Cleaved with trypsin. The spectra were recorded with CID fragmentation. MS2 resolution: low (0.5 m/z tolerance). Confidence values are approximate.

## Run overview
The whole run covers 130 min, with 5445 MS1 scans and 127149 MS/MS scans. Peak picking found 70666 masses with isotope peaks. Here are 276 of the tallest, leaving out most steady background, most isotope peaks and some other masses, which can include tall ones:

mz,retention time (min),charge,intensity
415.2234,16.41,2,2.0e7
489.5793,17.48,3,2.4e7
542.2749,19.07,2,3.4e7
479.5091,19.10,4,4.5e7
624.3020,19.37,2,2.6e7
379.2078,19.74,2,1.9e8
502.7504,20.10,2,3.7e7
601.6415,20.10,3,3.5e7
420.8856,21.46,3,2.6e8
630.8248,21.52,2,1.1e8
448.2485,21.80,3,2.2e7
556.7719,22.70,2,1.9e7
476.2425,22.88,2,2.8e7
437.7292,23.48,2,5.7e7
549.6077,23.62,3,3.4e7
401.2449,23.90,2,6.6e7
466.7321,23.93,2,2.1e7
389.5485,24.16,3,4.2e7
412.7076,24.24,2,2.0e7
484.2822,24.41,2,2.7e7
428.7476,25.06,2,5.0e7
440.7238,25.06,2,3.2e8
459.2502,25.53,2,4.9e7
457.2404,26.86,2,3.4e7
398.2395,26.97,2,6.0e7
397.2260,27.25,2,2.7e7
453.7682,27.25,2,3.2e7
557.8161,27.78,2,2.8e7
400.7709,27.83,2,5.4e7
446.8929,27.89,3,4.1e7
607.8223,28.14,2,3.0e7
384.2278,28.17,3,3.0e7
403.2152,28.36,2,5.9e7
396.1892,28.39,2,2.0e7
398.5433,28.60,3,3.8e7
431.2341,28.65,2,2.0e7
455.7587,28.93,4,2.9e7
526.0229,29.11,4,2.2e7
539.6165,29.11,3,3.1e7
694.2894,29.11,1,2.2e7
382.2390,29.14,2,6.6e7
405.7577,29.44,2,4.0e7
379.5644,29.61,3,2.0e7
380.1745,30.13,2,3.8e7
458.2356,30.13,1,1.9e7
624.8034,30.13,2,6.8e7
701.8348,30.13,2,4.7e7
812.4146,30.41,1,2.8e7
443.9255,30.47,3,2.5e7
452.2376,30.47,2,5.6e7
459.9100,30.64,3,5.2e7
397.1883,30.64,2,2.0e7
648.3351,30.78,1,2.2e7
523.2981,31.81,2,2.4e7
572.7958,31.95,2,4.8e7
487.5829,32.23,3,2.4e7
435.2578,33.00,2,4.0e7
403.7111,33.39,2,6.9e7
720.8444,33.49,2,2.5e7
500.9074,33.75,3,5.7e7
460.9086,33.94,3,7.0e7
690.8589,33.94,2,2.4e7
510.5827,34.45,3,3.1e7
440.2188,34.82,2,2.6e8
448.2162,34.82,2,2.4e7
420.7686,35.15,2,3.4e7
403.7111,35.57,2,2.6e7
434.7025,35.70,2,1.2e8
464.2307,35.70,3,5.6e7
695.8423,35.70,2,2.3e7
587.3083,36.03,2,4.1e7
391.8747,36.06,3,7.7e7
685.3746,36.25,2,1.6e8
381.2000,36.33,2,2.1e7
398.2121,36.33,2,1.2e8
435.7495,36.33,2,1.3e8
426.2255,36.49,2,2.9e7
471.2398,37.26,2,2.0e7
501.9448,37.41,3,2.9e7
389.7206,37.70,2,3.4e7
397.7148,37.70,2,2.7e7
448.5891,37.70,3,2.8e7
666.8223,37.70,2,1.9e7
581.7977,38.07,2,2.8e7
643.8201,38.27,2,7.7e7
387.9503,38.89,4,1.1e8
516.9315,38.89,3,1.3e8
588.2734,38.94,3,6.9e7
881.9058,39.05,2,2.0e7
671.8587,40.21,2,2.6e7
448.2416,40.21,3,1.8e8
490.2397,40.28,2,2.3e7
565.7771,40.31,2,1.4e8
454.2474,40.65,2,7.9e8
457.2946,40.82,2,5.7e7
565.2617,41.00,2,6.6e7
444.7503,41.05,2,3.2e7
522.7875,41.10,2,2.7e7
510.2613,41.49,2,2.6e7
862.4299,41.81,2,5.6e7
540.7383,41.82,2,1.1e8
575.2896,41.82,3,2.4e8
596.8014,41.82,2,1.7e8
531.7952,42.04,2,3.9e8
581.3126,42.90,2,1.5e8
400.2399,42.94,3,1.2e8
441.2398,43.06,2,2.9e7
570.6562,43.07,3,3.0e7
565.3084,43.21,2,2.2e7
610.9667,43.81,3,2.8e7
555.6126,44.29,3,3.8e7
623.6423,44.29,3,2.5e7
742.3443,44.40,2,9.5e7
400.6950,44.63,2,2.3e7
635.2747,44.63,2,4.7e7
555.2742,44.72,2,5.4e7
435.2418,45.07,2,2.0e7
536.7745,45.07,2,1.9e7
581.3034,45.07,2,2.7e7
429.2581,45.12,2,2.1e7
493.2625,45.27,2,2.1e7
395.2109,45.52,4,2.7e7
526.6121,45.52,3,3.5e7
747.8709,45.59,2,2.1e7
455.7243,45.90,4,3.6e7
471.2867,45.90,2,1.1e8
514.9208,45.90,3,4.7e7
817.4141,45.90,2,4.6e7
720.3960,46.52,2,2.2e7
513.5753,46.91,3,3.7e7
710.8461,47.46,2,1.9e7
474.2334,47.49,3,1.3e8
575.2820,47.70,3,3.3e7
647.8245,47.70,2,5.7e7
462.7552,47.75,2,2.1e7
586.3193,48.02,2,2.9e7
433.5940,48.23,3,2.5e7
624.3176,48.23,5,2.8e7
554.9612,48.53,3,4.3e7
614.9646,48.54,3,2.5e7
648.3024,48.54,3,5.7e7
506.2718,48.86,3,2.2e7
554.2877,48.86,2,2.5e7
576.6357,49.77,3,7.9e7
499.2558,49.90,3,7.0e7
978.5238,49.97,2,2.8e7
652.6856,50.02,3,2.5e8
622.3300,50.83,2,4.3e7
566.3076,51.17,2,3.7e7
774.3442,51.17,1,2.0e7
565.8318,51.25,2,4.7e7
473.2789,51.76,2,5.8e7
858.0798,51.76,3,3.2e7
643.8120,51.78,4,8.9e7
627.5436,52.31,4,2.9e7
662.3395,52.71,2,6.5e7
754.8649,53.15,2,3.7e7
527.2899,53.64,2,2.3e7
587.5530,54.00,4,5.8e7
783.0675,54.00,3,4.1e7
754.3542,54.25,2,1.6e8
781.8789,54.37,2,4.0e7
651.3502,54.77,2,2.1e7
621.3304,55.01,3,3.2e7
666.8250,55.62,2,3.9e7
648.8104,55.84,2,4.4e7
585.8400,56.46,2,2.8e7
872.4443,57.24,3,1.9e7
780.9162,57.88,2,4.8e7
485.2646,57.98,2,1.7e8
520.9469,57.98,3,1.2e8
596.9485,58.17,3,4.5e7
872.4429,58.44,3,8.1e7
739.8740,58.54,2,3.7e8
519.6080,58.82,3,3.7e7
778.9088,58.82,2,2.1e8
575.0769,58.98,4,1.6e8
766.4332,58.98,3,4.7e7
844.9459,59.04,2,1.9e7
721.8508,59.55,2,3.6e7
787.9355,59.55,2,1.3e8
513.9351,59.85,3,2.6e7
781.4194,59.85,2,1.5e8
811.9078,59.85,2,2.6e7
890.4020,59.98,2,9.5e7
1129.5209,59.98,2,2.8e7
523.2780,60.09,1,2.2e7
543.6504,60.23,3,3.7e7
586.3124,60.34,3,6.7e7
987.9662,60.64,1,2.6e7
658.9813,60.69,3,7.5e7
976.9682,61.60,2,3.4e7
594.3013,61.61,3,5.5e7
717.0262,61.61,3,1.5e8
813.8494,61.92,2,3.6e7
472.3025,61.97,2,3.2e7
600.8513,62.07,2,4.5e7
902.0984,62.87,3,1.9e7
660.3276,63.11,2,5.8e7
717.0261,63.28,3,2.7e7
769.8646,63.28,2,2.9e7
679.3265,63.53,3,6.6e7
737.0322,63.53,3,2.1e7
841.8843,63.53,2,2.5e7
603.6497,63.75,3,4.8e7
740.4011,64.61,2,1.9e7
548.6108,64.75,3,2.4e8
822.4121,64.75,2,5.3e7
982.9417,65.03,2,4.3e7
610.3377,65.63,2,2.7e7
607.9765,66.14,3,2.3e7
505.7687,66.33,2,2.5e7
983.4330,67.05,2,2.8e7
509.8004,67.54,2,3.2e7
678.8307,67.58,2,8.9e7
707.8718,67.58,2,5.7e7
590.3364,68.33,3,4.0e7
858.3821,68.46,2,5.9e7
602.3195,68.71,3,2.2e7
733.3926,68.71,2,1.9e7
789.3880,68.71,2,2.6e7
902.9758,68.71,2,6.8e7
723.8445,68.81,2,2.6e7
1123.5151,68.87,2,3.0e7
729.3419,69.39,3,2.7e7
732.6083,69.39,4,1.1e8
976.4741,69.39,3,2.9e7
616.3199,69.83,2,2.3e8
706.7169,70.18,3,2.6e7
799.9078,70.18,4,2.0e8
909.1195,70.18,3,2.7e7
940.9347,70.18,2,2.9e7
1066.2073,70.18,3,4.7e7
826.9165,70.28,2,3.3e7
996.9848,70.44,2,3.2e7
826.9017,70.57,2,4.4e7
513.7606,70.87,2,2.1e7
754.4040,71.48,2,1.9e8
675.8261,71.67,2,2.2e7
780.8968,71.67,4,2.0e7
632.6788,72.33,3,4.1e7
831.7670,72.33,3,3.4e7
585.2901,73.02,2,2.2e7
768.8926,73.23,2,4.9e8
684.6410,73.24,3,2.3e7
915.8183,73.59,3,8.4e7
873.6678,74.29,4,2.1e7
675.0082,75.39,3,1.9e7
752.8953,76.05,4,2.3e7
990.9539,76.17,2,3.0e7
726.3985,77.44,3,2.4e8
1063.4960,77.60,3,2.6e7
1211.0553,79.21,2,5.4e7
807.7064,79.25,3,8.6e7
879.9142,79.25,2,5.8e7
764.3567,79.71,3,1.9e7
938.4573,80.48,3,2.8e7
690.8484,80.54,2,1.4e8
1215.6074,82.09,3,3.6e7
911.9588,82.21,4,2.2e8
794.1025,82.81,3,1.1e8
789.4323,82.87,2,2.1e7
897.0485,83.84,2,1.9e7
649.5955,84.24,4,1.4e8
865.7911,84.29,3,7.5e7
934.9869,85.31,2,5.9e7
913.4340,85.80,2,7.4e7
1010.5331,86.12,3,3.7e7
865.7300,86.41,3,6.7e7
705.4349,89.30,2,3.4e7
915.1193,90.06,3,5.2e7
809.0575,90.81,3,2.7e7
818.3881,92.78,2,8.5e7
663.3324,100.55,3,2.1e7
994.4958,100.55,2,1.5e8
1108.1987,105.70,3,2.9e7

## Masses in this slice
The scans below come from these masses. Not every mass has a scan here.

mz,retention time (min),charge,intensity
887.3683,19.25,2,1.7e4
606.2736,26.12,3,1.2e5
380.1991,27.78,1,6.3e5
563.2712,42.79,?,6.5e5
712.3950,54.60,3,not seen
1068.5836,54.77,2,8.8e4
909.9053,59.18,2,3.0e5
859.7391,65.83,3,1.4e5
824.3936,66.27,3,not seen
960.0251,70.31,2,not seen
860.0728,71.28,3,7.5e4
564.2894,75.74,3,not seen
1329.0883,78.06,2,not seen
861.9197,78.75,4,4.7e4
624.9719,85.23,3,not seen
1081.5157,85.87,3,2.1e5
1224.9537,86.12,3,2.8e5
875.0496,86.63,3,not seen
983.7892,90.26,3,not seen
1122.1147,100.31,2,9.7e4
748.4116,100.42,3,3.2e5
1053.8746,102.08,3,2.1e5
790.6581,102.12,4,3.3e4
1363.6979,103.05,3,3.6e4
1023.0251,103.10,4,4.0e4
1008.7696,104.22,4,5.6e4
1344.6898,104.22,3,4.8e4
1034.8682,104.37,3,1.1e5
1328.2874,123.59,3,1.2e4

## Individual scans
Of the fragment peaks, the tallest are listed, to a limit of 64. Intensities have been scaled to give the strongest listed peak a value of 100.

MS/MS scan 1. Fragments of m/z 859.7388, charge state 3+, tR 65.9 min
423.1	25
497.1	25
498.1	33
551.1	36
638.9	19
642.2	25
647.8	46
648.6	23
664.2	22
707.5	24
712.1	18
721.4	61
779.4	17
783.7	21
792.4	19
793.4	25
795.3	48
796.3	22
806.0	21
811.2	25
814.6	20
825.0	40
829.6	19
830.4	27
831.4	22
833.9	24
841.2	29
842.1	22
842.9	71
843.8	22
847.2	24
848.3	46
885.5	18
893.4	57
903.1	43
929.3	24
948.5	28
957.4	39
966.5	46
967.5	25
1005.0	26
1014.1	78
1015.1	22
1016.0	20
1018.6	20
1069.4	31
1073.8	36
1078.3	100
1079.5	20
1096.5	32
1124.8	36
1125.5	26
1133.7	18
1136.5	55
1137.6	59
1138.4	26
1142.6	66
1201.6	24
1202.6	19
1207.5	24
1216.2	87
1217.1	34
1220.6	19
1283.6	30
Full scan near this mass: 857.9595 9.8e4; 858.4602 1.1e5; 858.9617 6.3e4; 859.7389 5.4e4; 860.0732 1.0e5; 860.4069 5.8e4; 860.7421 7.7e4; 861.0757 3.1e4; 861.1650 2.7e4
Peaks accounted for:
y3 +EFK 423.1
y4 +Q 551.1
y5 +I 664.2
y6 +Q 792.4
y7 +T 893.4
y9 +DQ 1136.5
y10 +F 1283.6
y10(2+) 642.2
y13(2+) +FSM 825.0
y17(2+) 1018.6
b9 830.4
b10 +V 929.3
b13(2+) +FSM 647.8
b14(2+) +F 721.4
b16(2+) +DQ 842.9
b18(2+) +TQ 957.4
b19(2+) +I 1014.1
b20(2+) +Q 1078.3
b21(2+) +E 1142.6
b22(2+) +F 1216.2
b16-H2O(2+) 833.9
b18-H2O(2+) 948.5
b19-H2O(2+) 1005.0
Assignment: RAGAEGSSNVFSMFDQTQIQEFK
How sure: 99%

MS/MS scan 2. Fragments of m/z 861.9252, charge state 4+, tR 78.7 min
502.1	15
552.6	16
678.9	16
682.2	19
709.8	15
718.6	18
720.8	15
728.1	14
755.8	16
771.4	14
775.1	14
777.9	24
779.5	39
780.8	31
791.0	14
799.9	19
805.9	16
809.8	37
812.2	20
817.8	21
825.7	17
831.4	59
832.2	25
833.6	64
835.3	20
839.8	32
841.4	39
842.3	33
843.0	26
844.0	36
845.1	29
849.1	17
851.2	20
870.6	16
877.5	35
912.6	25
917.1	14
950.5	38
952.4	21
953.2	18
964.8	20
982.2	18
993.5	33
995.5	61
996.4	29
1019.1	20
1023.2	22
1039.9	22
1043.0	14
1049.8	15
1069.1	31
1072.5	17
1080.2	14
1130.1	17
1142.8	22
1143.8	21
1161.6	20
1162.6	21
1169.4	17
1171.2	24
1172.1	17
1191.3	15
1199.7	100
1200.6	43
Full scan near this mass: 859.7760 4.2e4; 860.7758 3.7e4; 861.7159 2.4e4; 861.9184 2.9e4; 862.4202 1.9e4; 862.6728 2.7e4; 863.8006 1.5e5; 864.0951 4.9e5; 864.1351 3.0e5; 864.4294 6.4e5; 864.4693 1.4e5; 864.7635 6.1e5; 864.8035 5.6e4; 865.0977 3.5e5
Peaks accounted for:
y16(2+) 995.5
y17(2+) +F 1069.1
y18(2+) +F 1142.8
y19(2+) +G 1171.2
y20(2+) +G 1199.7
b7 877.5
b11 1161.6
Assignment: FRQDSNEAVGGFFSQIGQLYM(ox)VHHLWAYK
How sure: 90%

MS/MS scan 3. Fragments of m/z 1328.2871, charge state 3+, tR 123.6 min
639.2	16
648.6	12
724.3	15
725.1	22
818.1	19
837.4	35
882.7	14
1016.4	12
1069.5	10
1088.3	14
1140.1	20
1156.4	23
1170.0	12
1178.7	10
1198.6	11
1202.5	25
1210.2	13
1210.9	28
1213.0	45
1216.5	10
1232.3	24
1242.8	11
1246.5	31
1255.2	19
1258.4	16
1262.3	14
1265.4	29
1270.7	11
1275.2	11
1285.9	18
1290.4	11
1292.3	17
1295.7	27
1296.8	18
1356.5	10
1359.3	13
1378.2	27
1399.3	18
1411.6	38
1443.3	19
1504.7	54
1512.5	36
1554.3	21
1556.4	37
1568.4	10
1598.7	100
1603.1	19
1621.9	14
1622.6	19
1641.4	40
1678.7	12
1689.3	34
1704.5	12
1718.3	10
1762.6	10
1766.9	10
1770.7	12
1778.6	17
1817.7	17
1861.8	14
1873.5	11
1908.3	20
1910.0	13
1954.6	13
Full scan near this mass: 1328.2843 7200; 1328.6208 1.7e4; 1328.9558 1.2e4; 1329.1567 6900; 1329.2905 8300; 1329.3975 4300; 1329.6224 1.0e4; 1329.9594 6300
Peaks accounted for:
y7 724.3
y8 +I 837.4
y11 +FTI 1198.6
y12 +P 1295.7
y12(2+) 648.6
y26(2+) 1512.5
y28(2+) +EE 1641.4
y30(2+) +EE 1770.7
b28(2+) 1678.7
y12 M+1 1296.8
Assignment: QGEEEEEEEEEEEEEILEENLLPFTIIPNPLAGR
How sure: 90%

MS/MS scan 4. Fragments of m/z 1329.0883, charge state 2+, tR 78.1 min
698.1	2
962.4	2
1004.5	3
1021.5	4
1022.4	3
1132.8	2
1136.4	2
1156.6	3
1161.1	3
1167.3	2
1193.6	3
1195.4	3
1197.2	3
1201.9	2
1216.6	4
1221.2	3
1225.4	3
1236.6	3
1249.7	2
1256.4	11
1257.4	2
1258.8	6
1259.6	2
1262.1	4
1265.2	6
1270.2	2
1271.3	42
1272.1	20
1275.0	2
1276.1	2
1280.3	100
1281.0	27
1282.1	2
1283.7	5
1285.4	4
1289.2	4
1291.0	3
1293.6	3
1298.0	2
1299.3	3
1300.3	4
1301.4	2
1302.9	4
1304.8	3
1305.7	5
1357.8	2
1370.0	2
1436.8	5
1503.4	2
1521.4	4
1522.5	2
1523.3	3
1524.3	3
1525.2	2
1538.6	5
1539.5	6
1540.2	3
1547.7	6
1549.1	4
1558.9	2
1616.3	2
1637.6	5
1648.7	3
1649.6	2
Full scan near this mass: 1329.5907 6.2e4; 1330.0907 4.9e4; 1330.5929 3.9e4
Peaks accounted for:
y8 1021.5
y9 +D 1136.4
y10 +F 1283.7
y13 +FSM 1648.7
b11 1156.6
b22(2+) 1256.4
y8-NH3 1004.5
b12-H2O 1225.4
b15-H3PO4 1538.6
parent-H3PO4(2+) 1280.3
b15-H3PO4 M+1 1539.5
y13 M+1 1649.6
Assignment: RAGAEGSS(ph)NVFSMFDQTQIQEFK
How sure: 45%
Lower-ranked matches: RAGAEGS(ph)SNVFSMFDQTQIQEFK, probability 35%

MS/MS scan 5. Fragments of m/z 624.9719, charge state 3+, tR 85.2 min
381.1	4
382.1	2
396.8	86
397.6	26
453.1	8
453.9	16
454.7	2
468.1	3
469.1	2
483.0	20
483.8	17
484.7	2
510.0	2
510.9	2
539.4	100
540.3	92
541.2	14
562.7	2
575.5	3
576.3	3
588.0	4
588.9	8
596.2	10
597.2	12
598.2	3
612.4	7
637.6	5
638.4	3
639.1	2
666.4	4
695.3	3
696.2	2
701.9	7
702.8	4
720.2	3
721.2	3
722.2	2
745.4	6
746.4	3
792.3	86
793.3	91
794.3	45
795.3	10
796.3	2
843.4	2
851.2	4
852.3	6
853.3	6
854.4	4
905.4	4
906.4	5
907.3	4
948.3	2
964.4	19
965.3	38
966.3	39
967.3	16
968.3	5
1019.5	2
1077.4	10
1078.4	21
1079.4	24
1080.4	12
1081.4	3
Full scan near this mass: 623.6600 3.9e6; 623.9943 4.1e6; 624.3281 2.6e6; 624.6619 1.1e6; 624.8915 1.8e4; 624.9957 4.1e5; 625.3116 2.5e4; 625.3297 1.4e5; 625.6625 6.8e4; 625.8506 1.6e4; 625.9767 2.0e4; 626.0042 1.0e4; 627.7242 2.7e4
Peaks accounted for: none made
Assignment: unidentified

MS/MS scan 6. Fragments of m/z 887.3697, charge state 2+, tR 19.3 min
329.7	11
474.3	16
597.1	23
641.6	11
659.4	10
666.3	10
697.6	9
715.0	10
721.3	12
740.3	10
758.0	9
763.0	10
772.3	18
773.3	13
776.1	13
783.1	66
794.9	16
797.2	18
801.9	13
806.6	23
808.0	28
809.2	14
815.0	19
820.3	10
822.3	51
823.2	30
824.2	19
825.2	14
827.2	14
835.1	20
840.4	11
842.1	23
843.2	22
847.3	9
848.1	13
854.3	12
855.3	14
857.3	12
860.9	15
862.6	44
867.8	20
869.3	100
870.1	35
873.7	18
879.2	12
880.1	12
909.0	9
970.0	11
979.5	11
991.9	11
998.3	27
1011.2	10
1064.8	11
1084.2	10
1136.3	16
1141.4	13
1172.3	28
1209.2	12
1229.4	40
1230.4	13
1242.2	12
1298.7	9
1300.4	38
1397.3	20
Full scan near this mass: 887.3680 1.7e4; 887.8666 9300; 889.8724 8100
Peaks accounted for:
y5 597.1
y7 +GQ(deam) 783.1
y8 +A 854.3
y10 +GS 998.3
y12 +SS 1172.3
y13 +G 1229.4
y14 +A 1300.4
b10 776.1
b17 1397.3
y13 M+1 1230.4
Assignment: GSSGGQAGSSGSAGQ(deam)YGSDR
How sure: 95%

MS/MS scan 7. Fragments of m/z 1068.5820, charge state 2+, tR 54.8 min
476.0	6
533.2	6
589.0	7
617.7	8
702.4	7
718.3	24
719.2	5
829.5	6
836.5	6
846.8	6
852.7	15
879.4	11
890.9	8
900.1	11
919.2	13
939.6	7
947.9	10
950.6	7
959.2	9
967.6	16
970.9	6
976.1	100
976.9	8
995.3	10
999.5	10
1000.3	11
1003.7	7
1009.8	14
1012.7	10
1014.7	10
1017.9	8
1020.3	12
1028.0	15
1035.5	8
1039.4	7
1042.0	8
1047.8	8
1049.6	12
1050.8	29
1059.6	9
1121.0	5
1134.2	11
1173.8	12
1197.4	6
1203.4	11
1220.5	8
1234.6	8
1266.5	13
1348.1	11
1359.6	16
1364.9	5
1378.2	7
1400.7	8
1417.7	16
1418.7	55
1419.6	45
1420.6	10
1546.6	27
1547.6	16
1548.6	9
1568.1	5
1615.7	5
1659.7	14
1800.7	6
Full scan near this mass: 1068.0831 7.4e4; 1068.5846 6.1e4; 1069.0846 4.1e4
Peaks accounted for: none made
Assignment: no confident match

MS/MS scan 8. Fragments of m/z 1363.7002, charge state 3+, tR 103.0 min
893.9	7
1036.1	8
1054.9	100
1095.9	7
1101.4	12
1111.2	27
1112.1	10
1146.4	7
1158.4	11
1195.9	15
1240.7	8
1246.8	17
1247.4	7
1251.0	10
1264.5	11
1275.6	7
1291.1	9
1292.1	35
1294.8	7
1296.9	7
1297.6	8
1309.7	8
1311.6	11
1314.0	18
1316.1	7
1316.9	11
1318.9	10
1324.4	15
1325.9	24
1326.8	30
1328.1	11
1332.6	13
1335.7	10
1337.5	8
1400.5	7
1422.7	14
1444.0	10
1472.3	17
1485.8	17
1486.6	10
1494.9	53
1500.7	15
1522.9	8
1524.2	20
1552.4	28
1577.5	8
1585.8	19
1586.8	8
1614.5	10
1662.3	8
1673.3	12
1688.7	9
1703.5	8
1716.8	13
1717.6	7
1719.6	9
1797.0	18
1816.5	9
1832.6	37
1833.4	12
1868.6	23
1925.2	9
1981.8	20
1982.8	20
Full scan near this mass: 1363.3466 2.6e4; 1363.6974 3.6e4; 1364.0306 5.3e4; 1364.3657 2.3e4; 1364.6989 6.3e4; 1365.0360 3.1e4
Peaks accounted for:
y10 1400.5
y17(2+) 1054.9
y18(2+) +I 1111.2
y21(2+) +TGL 1246.8
y22(2+) +T 1297.6
y23(2+) +G 1325.9
y26(2+) +PLQ 1494.9
y27(2+) +D 1552.4
y29(2+) +NQ 1673.3
y30(2+) +S 1716.8
y31(2+) +C(cam) 1797.0
y32(2+) +A 1832.6
b10 1101.4
b12 +PL 1311.6
b31(2+) 1688.7
y23-H2O(2+) 1316.9
b12-NH3 1294.8
b13-NH3 1422.7
Assignment: LQIAAC(cam)SNQDPLQGTTGLIPLLGIDVWEHAYYLQYK
How sure: 90%

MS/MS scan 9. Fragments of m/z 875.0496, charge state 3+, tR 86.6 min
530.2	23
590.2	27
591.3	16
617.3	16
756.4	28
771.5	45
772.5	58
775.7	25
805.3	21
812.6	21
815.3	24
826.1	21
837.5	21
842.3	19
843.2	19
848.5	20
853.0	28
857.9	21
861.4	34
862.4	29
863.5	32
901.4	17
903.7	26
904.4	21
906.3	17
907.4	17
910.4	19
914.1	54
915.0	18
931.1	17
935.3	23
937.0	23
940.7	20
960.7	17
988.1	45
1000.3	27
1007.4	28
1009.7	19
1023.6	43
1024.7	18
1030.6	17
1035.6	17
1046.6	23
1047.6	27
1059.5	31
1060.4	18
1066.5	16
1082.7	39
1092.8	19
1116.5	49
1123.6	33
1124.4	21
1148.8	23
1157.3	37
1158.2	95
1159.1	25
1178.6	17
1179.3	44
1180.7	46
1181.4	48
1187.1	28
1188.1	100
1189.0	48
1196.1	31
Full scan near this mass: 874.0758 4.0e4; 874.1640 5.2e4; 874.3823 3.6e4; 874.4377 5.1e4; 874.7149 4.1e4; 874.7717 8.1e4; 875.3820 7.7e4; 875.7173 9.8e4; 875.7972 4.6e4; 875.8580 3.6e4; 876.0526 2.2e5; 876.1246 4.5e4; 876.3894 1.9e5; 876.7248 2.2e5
Peaks accounted for: none made
Assignment: none found

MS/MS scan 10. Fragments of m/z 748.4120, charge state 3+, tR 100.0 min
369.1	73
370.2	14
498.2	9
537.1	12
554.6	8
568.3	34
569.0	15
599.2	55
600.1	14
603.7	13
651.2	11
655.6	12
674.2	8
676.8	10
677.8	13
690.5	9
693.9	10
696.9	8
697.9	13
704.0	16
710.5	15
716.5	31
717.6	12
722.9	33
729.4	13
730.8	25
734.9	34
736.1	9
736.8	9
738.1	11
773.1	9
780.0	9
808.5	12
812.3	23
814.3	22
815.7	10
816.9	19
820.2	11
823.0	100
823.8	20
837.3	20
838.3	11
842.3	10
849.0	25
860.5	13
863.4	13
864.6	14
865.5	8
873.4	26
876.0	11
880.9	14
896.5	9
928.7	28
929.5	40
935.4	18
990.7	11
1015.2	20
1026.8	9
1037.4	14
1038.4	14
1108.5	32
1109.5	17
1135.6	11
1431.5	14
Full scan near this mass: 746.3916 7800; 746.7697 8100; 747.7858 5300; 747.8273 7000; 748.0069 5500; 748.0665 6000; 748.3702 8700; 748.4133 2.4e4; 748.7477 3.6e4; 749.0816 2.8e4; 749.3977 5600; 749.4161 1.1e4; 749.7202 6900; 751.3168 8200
Peaks accounted for:
y3 +PPR 369.1
y4 +E 498.2
y5 +T 599.2
y7 +NV 812.3
y9 +LI 1038.4
y10 +P 1135.6
y10(2+) 568.3
y13(2+) +SLA 704.0
b6 651.2
b7 +W 837.3
b9 +SL 1037.4
b10 +A 1108.5
b10(2+) 554.6
b13(2+) +PLI 716.5
b15(2+) +NV 823.0
b16(2+) +T 873.4
b16-H2O(2+) 864.6
y11(2+) or b11(2+) 603.7
b17-H2O(2+) or b17-NH3(2+) 929.5
y3 M+1 370.2
y5 M+1 600.1
b7 M+1 838.3
b10 M+1 1109.5
Assignment: VYGALFWSLAPLINVTEPPR
How sure: 99%

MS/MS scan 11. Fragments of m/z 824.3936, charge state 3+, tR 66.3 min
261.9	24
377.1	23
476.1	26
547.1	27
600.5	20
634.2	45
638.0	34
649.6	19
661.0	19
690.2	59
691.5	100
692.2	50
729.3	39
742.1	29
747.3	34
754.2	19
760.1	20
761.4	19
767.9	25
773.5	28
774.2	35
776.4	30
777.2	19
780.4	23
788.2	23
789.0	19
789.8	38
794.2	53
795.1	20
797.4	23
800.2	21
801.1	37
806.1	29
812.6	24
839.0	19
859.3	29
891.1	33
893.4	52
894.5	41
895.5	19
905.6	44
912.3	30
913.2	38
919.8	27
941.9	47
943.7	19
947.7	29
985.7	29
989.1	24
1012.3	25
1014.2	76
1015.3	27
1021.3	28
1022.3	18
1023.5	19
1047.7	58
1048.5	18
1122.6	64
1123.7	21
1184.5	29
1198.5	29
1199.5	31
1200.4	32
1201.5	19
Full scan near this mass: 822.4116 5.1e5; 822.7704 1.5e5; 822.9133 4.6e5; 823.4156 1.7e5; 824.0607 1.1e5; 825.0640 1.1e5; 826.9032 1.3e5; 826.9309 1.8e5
Peaks accounted for:
y2 +SR 261.9
y3 +D 377.1
y4 +V 476.1
y5 +A 547.1
y6 +S 634.2
y7 +C(cam) 794.2
y8 +V 893.4
y10 +GA 1021.3
y11 +Y 1184.5
y15(2+) 729.3
y18(2+) +QPV 891.1
y23(2+) 1200.4
b6 690.2
b16(2+) 789.8
b17(2+) +V 839.0
b21(2+) 1047.7
b12-NH3 1198.5
b16-H2O(2+) 780.4
b20-H2O(2+) 989.1
y7 M+1 795.1
y10 M+1 1022.3
Assignment: AVYQDLQPVGSGAYGAVC(cam)SAVDSR with an M+1 precursor
How sure: 90%

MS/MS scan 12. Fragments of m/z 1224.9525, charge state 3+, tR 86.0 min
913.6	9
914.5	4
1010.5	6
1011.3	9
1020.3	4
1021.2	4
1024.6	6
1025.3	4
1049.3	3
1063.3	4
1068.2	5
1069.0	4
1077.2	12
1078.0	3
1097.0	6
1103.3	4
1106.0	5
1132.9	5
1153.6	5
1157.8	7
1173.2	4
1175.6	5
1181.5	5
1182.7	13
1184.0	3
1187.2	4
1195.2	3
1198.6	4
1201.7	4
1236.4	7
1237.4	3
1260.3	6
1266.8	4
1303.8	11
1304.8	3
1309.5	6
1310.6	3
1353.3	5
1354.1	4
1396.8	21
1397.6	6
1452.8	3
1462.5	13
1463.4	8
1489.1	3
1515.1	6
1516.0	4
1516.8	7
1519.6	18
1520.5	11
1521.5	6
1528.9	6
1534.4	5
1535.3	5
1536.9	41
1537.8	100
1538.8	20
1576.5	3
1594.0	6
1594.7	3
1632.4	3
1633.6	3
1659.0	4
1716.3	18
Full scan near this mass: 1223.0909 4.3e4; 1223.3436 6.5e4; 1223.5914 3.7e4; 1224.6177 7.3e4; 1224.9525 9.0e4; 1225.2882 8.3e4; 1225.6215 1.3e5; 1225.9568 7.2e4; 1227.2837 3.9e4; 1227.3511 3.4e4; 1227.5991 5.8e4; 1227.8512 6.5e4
Peaks accounted for:
y10 1236.4
y12 +PE 1462.5
y13 +G 1519.6
y23(2+) 1303.8
y25(2+) +SV 1396.8
y28(2+) +PAL 1536.9
y31(2+) +DEI 1716.3
b11 1153.6
b12 +R 1309.5
b20(2+) 1077.2
b19-H2O(2+) 1011.3
y10 M+1 1237.4
b12 M+1 1310.6
y12 M+1 1463.4
y13 M+1 1520.5
Assignment: IQDEIPALSVSRPQTGLSFLGPEPEDLEDLYSR with an M+1 precursor
How sure: 75%
Lower-ranked matches: IQDEIPALSVSRPQ(deam)TGLSFLGPEPEDLEDLYSR, probability 10%

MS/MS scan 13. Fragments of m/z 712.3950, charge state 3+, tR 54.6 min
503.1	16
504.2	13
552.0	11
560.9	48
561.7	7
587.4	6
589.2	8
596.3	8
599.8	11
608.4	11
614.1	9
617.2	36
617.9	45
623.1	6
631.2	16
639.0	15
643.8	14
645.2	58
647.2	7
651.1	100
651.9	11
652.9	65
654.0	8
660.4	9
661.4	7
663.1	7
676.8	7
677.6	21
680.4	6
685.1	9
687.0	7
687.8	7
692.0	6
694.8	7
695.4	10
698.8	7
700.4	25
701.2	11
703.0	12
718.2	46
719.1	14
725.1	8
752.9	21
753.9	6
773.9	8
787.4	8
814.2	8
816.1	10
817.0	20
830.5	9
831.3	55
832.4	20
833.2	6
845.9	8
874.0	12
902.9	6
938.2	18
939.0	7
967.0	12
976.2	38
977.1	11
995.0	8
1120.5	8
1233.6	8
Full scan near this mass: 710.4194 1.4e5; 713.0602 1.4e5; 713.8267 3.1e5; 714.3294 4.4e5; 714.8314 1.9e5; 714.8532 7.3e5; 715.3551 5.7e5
Peaks accounted for:
y5 503.1
y6 +Q 631.2
y7 +S 718.2
y8 +L 831.3
y14(2+) 773.9
y15(2+) +L 830.5
y16(3+) +H 599.8
y18(2+) +PG 976.2
y18(3+) 651.1
b6 589.2
b11(2+) 596.3
b12(2+) +L 652.9
b14(2+) +LS 752.9
b15(2+) +Q 817.0
b16(2+) +N 874.0
b17(2+) +Q 938.2
b19(2+) +GG 995.0
y6-NH3 614.1
b12-H2O(2+) 643.8
y7 M+1 719.1
y8 M+1 832.4
Assignment: ALPGHLKPFETLLSQNQGGK
How sure: 99%

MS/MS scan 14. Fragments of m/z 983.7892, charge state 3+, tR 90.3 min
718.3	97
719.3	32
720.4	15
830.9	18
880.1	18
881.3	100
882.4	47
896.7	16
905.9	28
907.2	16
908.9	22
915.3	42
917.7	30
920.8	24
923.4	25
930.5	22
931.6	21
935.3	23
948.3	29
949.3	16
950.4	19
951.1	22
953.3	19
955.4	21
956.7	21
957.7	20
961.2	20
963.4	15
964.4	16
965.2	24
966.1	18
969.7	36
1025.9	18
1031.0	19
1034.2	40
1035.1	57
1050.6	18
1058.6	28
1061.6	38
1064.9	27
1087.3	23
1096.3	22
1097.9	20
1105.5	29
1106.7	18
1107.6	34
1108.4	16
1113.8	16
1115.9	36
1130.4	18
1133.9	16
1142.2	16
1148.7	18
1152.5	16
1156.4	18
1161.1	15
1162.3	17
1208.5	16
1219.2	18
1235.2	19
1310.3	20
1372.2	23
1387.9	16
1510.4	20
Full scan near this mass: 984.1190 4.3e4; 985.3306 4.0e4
Peaks accounted for:
y10 1156.4
y20(2+) 1105.5
y21(2+) +L 1162.3
b19(2+) 1034.2
b20(2+) +Y 1115.9
Assignment: SAILEILSSTVEDSGQYNC(cam)YIEN(deam)ASGK
How sure: 35%
Lower-ranked matches: SAILEILSSTVEDSGQYN(deam)C(cam)YIENASGK, probability 5%

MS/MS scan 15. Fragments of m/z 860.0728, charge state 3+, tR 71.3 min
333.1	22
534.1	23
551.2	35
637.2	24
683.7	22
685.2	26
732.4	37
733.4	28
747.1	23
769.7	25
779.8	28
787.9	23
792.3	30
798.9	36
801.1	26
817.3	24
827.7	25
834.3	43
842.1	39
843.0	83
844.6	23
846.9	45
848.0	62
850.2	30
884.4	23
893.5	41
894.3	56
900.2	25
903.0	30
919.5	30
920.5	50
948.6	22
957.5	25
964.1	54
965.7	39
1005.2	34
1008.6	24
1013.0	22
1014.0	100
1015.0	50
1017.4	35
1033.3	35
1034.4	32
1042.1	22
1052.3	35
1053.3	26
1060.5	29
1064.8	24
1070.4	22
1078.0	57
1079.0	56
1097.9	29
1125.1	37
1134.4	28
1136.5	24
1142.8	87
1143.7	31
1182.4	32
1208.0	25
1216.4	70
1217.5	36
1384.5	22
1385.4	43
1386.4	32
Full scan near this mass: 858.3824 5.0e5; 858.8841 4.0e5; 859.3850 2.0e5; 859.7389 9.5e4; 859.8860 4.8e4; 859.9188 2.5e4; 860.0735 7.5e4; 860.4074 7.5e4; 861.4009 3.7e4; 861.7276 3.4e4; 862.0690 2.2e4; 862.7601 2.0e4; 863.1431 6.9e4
Peaks accounted for:
y4 551.2
y6 +QI 792.3
y7 +T 893.5
y9 +DQ 1136.5
b16(2+) 843.0
b18(2+) +TQ 957.5
b19(2+) +I 1014.0
b20(2+) +Q 1078.0
b21(2+) +E 1142.8
b22(2+) +F 1216.4
b15-H2O(2+) 769.7
b17-H2O(2+) 884.4
b18-H2O(2+) 948.6
Assignment: RAGAEGSSNVFSMFDQTQIQEFK with an M+1 precursor
How sure: 40%

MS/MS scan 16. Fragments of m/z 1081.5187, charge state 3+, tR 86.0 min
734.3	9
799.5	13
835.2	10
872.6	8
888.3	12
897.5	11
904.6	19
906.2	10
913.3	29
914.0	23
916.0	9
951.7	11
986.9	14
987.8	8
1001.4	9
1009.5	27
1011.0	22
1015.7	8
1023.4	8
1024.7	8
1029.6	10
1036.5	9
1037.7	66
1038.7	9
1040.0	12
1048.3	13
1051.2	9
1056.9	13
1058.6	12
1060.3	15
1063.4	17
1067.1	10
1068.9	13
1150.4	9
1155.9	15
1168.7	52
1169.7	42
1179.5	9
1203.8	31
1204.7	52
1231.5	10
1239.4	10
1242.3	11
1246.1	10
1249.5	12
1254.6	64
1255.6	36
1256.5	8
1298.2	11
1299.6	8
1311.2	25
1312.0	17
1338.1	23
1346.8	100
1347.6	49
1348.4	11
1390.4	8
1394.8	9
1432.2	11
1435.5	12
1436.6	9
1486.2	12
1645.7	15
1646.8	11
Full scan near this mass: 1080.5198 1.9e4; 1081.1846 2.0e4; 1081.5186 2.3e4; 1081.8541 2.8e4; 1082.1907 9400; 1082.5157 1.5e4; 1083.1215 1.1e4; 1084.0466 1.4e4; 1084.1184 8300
Peaks accounted for:
y16(2+) 916.0
y18(2+) +NE 1037.7
y21(2+) +AYV 1203.8
y22(2+) +T 1254.6
y23(2+) +L 1311.2
y24(2+) +A 1346.8
y26(2+) +GI 1432.2
b7 734.3
b8 +T 835.2
b11 or y20(2+) 1168.7
Assignment: DTYGIALTAYVNEAQEQTSFYHTFSSAVK with an M+1 precursor
How sure: 80%

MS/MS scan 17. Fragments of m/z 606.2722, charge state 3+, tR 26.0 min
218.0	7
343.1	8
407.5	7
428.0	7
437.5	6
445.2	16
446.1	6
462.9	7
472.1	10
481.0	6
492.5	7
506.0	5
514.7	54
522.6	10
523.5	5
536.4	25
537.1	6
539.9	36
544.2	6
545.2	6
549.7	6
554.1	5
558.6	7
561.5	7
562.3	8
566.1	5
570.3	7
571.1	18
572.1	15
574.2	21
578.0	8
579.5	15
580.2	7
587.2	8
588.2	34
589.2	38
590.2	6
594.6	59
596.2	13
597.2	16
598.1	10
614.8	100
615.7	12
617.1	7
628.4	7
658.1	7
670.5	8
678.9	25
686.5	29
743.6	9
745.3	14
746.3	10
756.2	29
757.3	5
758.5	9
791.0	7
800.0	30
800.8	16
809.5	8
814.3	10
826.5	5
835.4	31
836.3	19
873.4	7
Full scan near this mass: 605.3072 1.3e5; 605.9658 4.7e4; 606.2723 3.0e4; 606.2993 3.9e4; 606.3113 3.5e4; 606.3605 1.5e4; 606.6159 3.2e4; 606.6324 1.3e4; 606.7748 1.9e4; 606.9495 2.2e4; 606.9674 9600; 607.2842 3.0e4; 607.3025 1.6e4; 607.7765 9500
Peaks accounted for:
y5 589.2
y8(2+) +QPE 472.1
y9(2+) +Q 536.4
b5 574.2
b11(2+) 614.8
b12(2+) +K 678.9
y5 M+1 590.2
Assignment: METDPDGQQPEKAENK
How sure: 90%

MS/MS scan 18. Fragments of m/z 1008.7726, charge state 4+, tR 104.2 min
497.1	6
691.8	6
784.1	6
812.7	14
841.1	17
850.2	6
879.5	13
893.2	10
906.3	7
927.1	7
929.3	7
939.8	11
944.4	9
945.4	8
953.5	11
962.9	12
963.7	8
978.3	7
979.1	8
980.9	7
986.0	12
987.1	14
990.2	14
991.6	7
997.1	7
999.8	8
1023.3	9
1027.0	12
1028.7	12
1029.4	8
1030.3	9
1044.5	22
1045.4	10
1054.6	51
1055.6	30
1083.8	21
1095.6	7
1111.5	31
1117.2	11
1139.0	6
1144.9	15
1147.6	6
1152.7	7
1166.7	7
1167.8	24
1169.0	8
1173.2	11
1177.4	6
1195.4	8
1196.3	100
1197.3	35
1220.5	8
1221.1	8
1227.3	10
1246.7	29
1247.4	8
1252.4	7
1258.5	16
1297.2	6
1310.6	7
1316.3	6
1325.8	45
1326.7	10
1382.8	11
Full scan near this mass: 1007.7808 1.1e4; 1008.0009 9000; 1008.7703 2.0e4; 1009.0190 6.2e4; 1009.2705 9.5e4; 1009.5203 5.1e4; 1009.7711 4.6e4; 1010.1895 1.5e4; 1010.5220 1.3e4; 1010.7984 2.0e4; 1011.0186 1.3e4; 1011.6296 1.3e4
Against scan 8, this peptide measures about 57.02 Da lighter. Shared peaks include that scan's y17(2+), y18(2+), y21(2+), y22(2+) and y23(2+). Shifted by that mass: that scan's b10 to 1044.5.
Peaks accounted for:
y14(2+) 893.2
y17(2+) +PLL 1054.6
y18(2+) +I 1111.5
y19(2+) +L 1167.8
y20(2+) +G 1196.3
y21(2+) +T 1246.7
y22(2+) +T 1297.2
y23(2+) +G 1325.8
b5 497.1
b9 929.3
b10 +D 1044.5
b19(2+) 962.9
b10 M+1 1045.4
Assignment: LQIAACSNQDPLQGTTGLIPLLGIDVWEHAYYLQYK
How sure: 90%

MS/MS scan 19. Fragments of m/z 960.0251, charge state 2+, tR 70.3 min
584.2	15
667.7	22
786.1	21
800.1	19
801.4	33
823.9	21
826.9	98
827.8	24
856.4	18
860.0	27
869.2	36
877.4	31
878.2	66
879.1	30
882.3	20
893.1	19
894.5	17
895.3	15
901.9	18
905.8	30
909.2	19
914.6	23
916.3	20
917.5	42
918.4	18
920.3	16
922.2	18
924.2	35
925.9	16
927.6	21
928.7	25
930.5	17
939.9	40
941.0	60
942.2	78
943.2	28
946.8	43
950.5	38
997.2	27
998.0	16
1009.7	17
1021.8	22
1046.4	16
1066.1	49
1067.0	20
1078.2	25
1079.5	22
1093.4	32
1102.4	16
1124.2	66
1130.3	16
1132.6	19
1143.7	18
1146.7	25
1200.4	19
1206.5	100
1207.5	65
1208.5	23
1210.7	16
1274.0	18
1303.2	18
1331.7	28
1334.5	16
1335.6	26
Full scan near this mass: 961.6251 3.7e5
Peaks accounted for: none made
Assignment: no reliable match

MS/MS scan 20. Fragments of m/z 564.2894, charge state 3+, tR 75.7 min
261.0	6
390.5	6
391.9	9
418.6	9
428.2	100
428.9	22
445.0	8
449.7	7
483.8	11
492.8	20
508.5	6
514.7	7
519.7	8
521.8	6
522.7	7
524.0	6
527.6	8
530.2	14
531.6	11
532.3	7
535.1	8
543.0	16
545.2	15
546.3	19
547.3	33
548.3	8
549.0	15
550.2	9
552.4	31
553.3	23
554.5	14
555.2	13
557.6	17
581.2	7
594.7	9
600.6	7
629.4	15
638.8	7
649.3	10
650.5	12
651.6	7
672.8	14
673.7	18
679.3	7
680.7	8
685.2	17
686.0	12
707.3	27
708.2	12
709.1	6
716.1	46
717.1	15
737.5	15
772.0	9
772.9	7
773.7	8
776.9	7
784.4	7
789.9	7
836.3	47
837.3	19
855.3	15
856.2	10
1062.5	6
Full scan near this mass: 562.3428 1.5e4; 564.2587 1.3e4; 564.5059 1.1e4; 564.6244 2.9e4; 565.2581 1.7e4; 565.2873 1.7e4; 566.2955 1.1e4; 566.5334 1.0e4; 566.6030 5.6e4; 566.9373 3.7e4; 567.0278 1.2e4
Peaks accounted for:
y5 530.2
y6 +V 629.4
y8 +PE 855.3
y8(2+) 428.2
y9(2+) +E 492.8
y11(2+) +WE 650.5
b2 +LF 261.0
b5 +MWE 707.3
b6 +E 836.3
b8 +PE 1062.5
b8(2+) 531.6
b9(2+) +V 581.2
b11(2+) +QA 680.7
y9-H2O(2+) 483.8
b8-H2O(2+) 522.7
a5 679.3
y12(2+) or b12(2+) 716.1
b5 M+1 708.2
b6 M+1 837.3
y8 M+1 856.2
Assignment: LFMWEEPEVQAALK
How sure: 99%

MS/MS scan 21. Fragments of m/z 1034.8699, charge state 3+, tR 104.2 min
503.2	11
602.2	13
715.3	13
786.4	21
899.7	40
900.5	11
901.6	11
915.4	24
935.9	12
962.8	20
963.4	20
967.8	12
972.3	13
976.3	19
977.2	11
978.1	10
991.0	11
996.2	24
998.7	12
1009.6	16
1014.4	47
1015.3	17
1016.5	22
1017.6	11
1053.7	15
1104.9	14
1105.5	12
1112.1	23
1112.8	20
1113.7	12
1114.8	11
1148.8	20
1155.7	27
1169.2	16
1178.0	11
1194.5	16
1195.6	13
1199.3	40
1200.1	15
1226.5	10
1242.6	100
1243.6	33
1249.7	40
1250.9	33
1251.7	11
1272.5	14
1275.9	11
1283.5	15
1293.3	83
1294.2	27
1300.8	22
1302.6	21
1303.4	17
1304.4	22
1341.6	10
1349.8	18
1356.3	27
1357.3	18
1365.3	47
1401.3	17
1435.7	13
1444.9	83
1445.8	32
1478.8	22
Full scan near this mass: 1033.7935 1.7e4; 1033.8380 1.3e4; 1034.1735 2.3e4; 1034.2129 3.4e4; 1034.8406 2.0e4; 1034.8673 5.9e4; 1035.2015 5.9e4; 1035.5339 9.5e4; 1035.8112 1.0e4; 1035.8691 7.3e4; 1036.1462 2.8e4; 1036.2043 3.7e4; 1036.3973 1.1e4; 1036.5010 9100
Peaks accounted for:
y4 503.2
y5 +V 602.2
y6 +I 715.3
y7 +A 786.4
y8 +E 915.4
y9 +V 1014.4
y11 +LV 1226.5
y12 +D 1341.6
y21(2+) 1105.5
y22(2+) +T 1155.7
y23(2+) +S 1199.3
y24(2+) +T 1249.7
y25(2+) +S 1293.3
y26(2+) +L 1349.8
y27(2+) +C 1401.3
y28(2+) +S 1444.9
b24(2+) 1194.5
b26(2+) +IV 1300.8
b27(2+) +E 1365.3
b29(2+) +NL 1478.8
b27-H2O(2+) 1356.3
y9 M+1 1015.3
Assignment: TLSCLSTSTDAASVVHSTDLVVEAIVENLK
How sure: 99%

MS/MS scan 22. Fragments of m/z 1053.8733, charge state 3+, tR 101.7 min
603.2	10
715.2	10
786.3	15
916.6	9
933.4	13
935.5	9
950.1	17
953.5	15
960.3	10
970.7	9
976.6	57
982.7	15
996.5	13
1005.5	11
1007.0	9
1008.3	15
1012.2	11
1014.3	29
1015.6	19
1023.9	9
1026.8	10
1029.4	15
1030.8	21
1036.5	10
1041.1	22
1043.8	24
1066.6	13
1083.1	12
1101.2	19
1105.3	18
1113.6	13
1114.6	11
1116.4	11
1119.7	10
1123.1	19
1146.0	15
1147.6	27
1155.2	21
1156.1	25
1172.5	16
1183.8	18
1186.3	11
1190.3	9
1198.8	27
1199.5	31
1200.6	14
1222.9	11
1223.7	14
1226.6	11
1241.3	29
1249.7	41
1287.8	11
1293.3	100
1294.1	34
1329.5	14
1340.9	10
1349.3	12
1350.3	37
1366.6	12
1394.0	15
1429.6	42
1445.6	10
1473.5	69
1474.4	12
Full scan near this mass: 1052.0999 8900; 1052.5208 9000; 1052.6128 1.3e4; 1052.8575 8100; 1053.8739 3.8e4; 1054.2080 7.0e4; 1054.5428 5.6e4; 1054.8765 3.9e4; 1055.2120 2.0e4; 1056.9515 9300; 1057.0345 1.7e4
Relative to scan 21, this peptide measures about 57.01 Da heavier. Shared peaks include scan 21's y6, y7, y11, y21(2+), y23(2+), y24(2+) and y25(2+). Moved by the same mass, divided by the ion's charge: that scan's b26(2+) to 1329.5, b27(2+) to 1394.0, y27(2+) to 1429.6, y28(2+) to 1473.5.
Peaks accounted for:
y6 715.2
y7 +A 786.3
y10 +VVE 1113.6
y11 +L 1226.6
y18(2+) 976.6
y19(2+) +A 1012.2
y21(2+) +DA 1105.3
y23(2+) +ST 1199.5
y24(2+) +T 1249.7
y25(2+) +S 1293.3
y27(2+) +C(cam)L 1429.6
y28(2+) +S 1473.5
b10 1066.6
b22(2+) 1123.1
b26(2+) 1329.5
b27(2+) +E 1394.0
b9-H2O or y17(2+) 933.4
y10 M+1 1114.6
Assignment: TLSC(cam)LSTSTDAASVVHSTDLVVEAIVENLK
How sure: 99%

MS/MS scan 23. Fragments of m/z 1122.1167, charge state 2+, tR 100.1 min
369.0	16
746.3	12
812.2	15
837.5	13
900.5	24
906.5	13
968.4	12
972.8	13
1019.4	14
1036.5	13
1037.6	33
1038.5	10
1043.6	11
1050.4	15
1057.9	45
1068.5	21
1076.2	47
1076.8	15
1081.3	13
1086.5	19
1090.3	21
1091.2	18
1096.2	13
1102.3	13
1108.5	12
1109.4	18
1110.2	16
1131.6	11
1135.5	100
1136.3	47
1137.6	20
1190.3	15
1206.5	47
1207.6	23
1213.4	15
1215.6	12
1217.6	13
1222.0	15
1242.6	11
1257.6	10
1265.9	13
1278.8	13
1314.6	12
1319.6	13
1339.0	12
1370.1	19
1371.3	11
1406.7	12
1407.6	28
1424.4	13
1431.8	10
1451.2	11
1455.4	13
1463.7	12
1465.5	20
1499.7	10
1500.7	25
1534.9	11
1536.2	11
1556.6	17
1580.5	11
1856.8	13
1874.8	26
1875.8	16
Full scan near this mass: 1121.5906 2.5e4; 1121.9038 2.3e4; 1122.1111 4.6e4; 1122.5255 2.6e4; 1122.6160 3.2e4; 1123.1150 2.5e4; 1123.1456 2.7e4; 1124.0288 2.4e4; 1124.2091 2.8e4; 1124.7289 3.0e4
Same neutral mass as scan 10, at another charge and at about the same time. Recurring here: that scan's b7, b9, b10, y3, y7 and y10.
Peaks accounted for:
y3 +PPR 369.0
y7 812.2
y10 +PLI 1135.5
y11 +A 1206.5
y12 +L 1319.6
y13 +S 1406.7
b7 837.5
b9 +SL 1037.6
b10 +A 1108.5
b13 +PLI 1431.8
b17 1874.8
b8-H2O 906.5
b9-H2O 1019.4
b17-H2O 1856.8
y10 M+1 1136.3
y11 M+1 1207.6
b17 M+1 1875.8
Assignment: VYGALFWSLAPLINVTEPPR
How sure: 90%

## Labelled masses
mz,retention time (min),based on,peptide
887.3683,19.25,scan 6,GSSGGQAGSSGSAGQ(deam)YGSDR
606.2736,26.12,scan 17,METDPDGQQPEKAENK
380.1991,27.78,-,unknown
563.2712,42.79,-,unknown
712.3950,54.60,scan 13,ALPGHLKPFETLLSQNQGGK
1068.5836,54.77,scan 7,unknown
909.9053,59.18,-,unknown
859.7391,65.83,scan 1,RAGAEGSSNVFSMFDQTQIQEFK
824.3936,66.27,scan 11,AVYQDLQPVGSGAYGAVC(cam)SAVDSR with an M+1 precursor
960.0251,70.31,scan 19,unknown
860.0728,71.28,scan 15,RAGAEGSSNVFSMFDQTQIQEFK with an M+1 precursor (only a guess)
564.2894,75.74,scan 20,LFMWEEPEVQAALK
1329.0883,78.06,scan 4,RAGAEGSS(ph)NVFSMFDQTQIQEFK (only a guess)
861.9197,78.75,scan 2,FRQDSNEAVGGFFSQIGQLYM(ox)VHHLWAYK
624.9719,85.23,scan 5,unknown
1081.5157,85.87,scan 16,DTYGIALTAYVNEAQEQTSFYHTFSSAVK with an M+1 precursor (uncertain)
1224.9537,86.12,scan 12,IQDEIPALSVSRPQTGLSFLGPEPEDLEDLYSR with an M+1 precursor (uncertain)
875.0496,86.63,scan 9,unknown
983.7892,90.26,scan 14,SAILEILSSTVEDSGQYNC(cam)YIEN(deam)ASGK (only a guess)
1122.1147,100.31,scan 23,VYGALFWSLAPLINVTEPPR
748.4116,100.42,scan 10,VYGALFWSLAPLINVTEPPR
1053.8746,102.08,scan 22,TLSC(cam)LSTSTDAASVVHSTDLVVEAIVENLK
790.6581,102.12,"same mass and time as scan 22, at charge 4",TLSC(cam)LSTSTDAASVVHSTDLVVEAIVENLK
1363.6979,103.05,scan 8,LQIAAC(cam)SNQDPLQGTTGLIPLLGIDVWEHAYYLQYK
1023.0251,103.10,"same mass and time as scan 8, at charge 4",LQIAAC(cam)SNQDPLQGTTGLIPLLGIDVWEHAYYLQYK
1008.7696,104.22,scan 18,LQIAACSNQDPLQGTTGLIPLLGIDVWEHAYYLQYK
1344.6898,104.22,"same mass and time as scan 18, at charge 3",LQIAACSNQDPLQGTTGLIPLLGIDVWEHAYYLQYK
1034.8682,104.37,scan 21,TLSCLSTSTDAASVVHSTDLVVEAIVENLK
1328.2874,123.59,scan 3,QGEEEEEEEEEEEEEILEENLLPFTIIPNPLAGR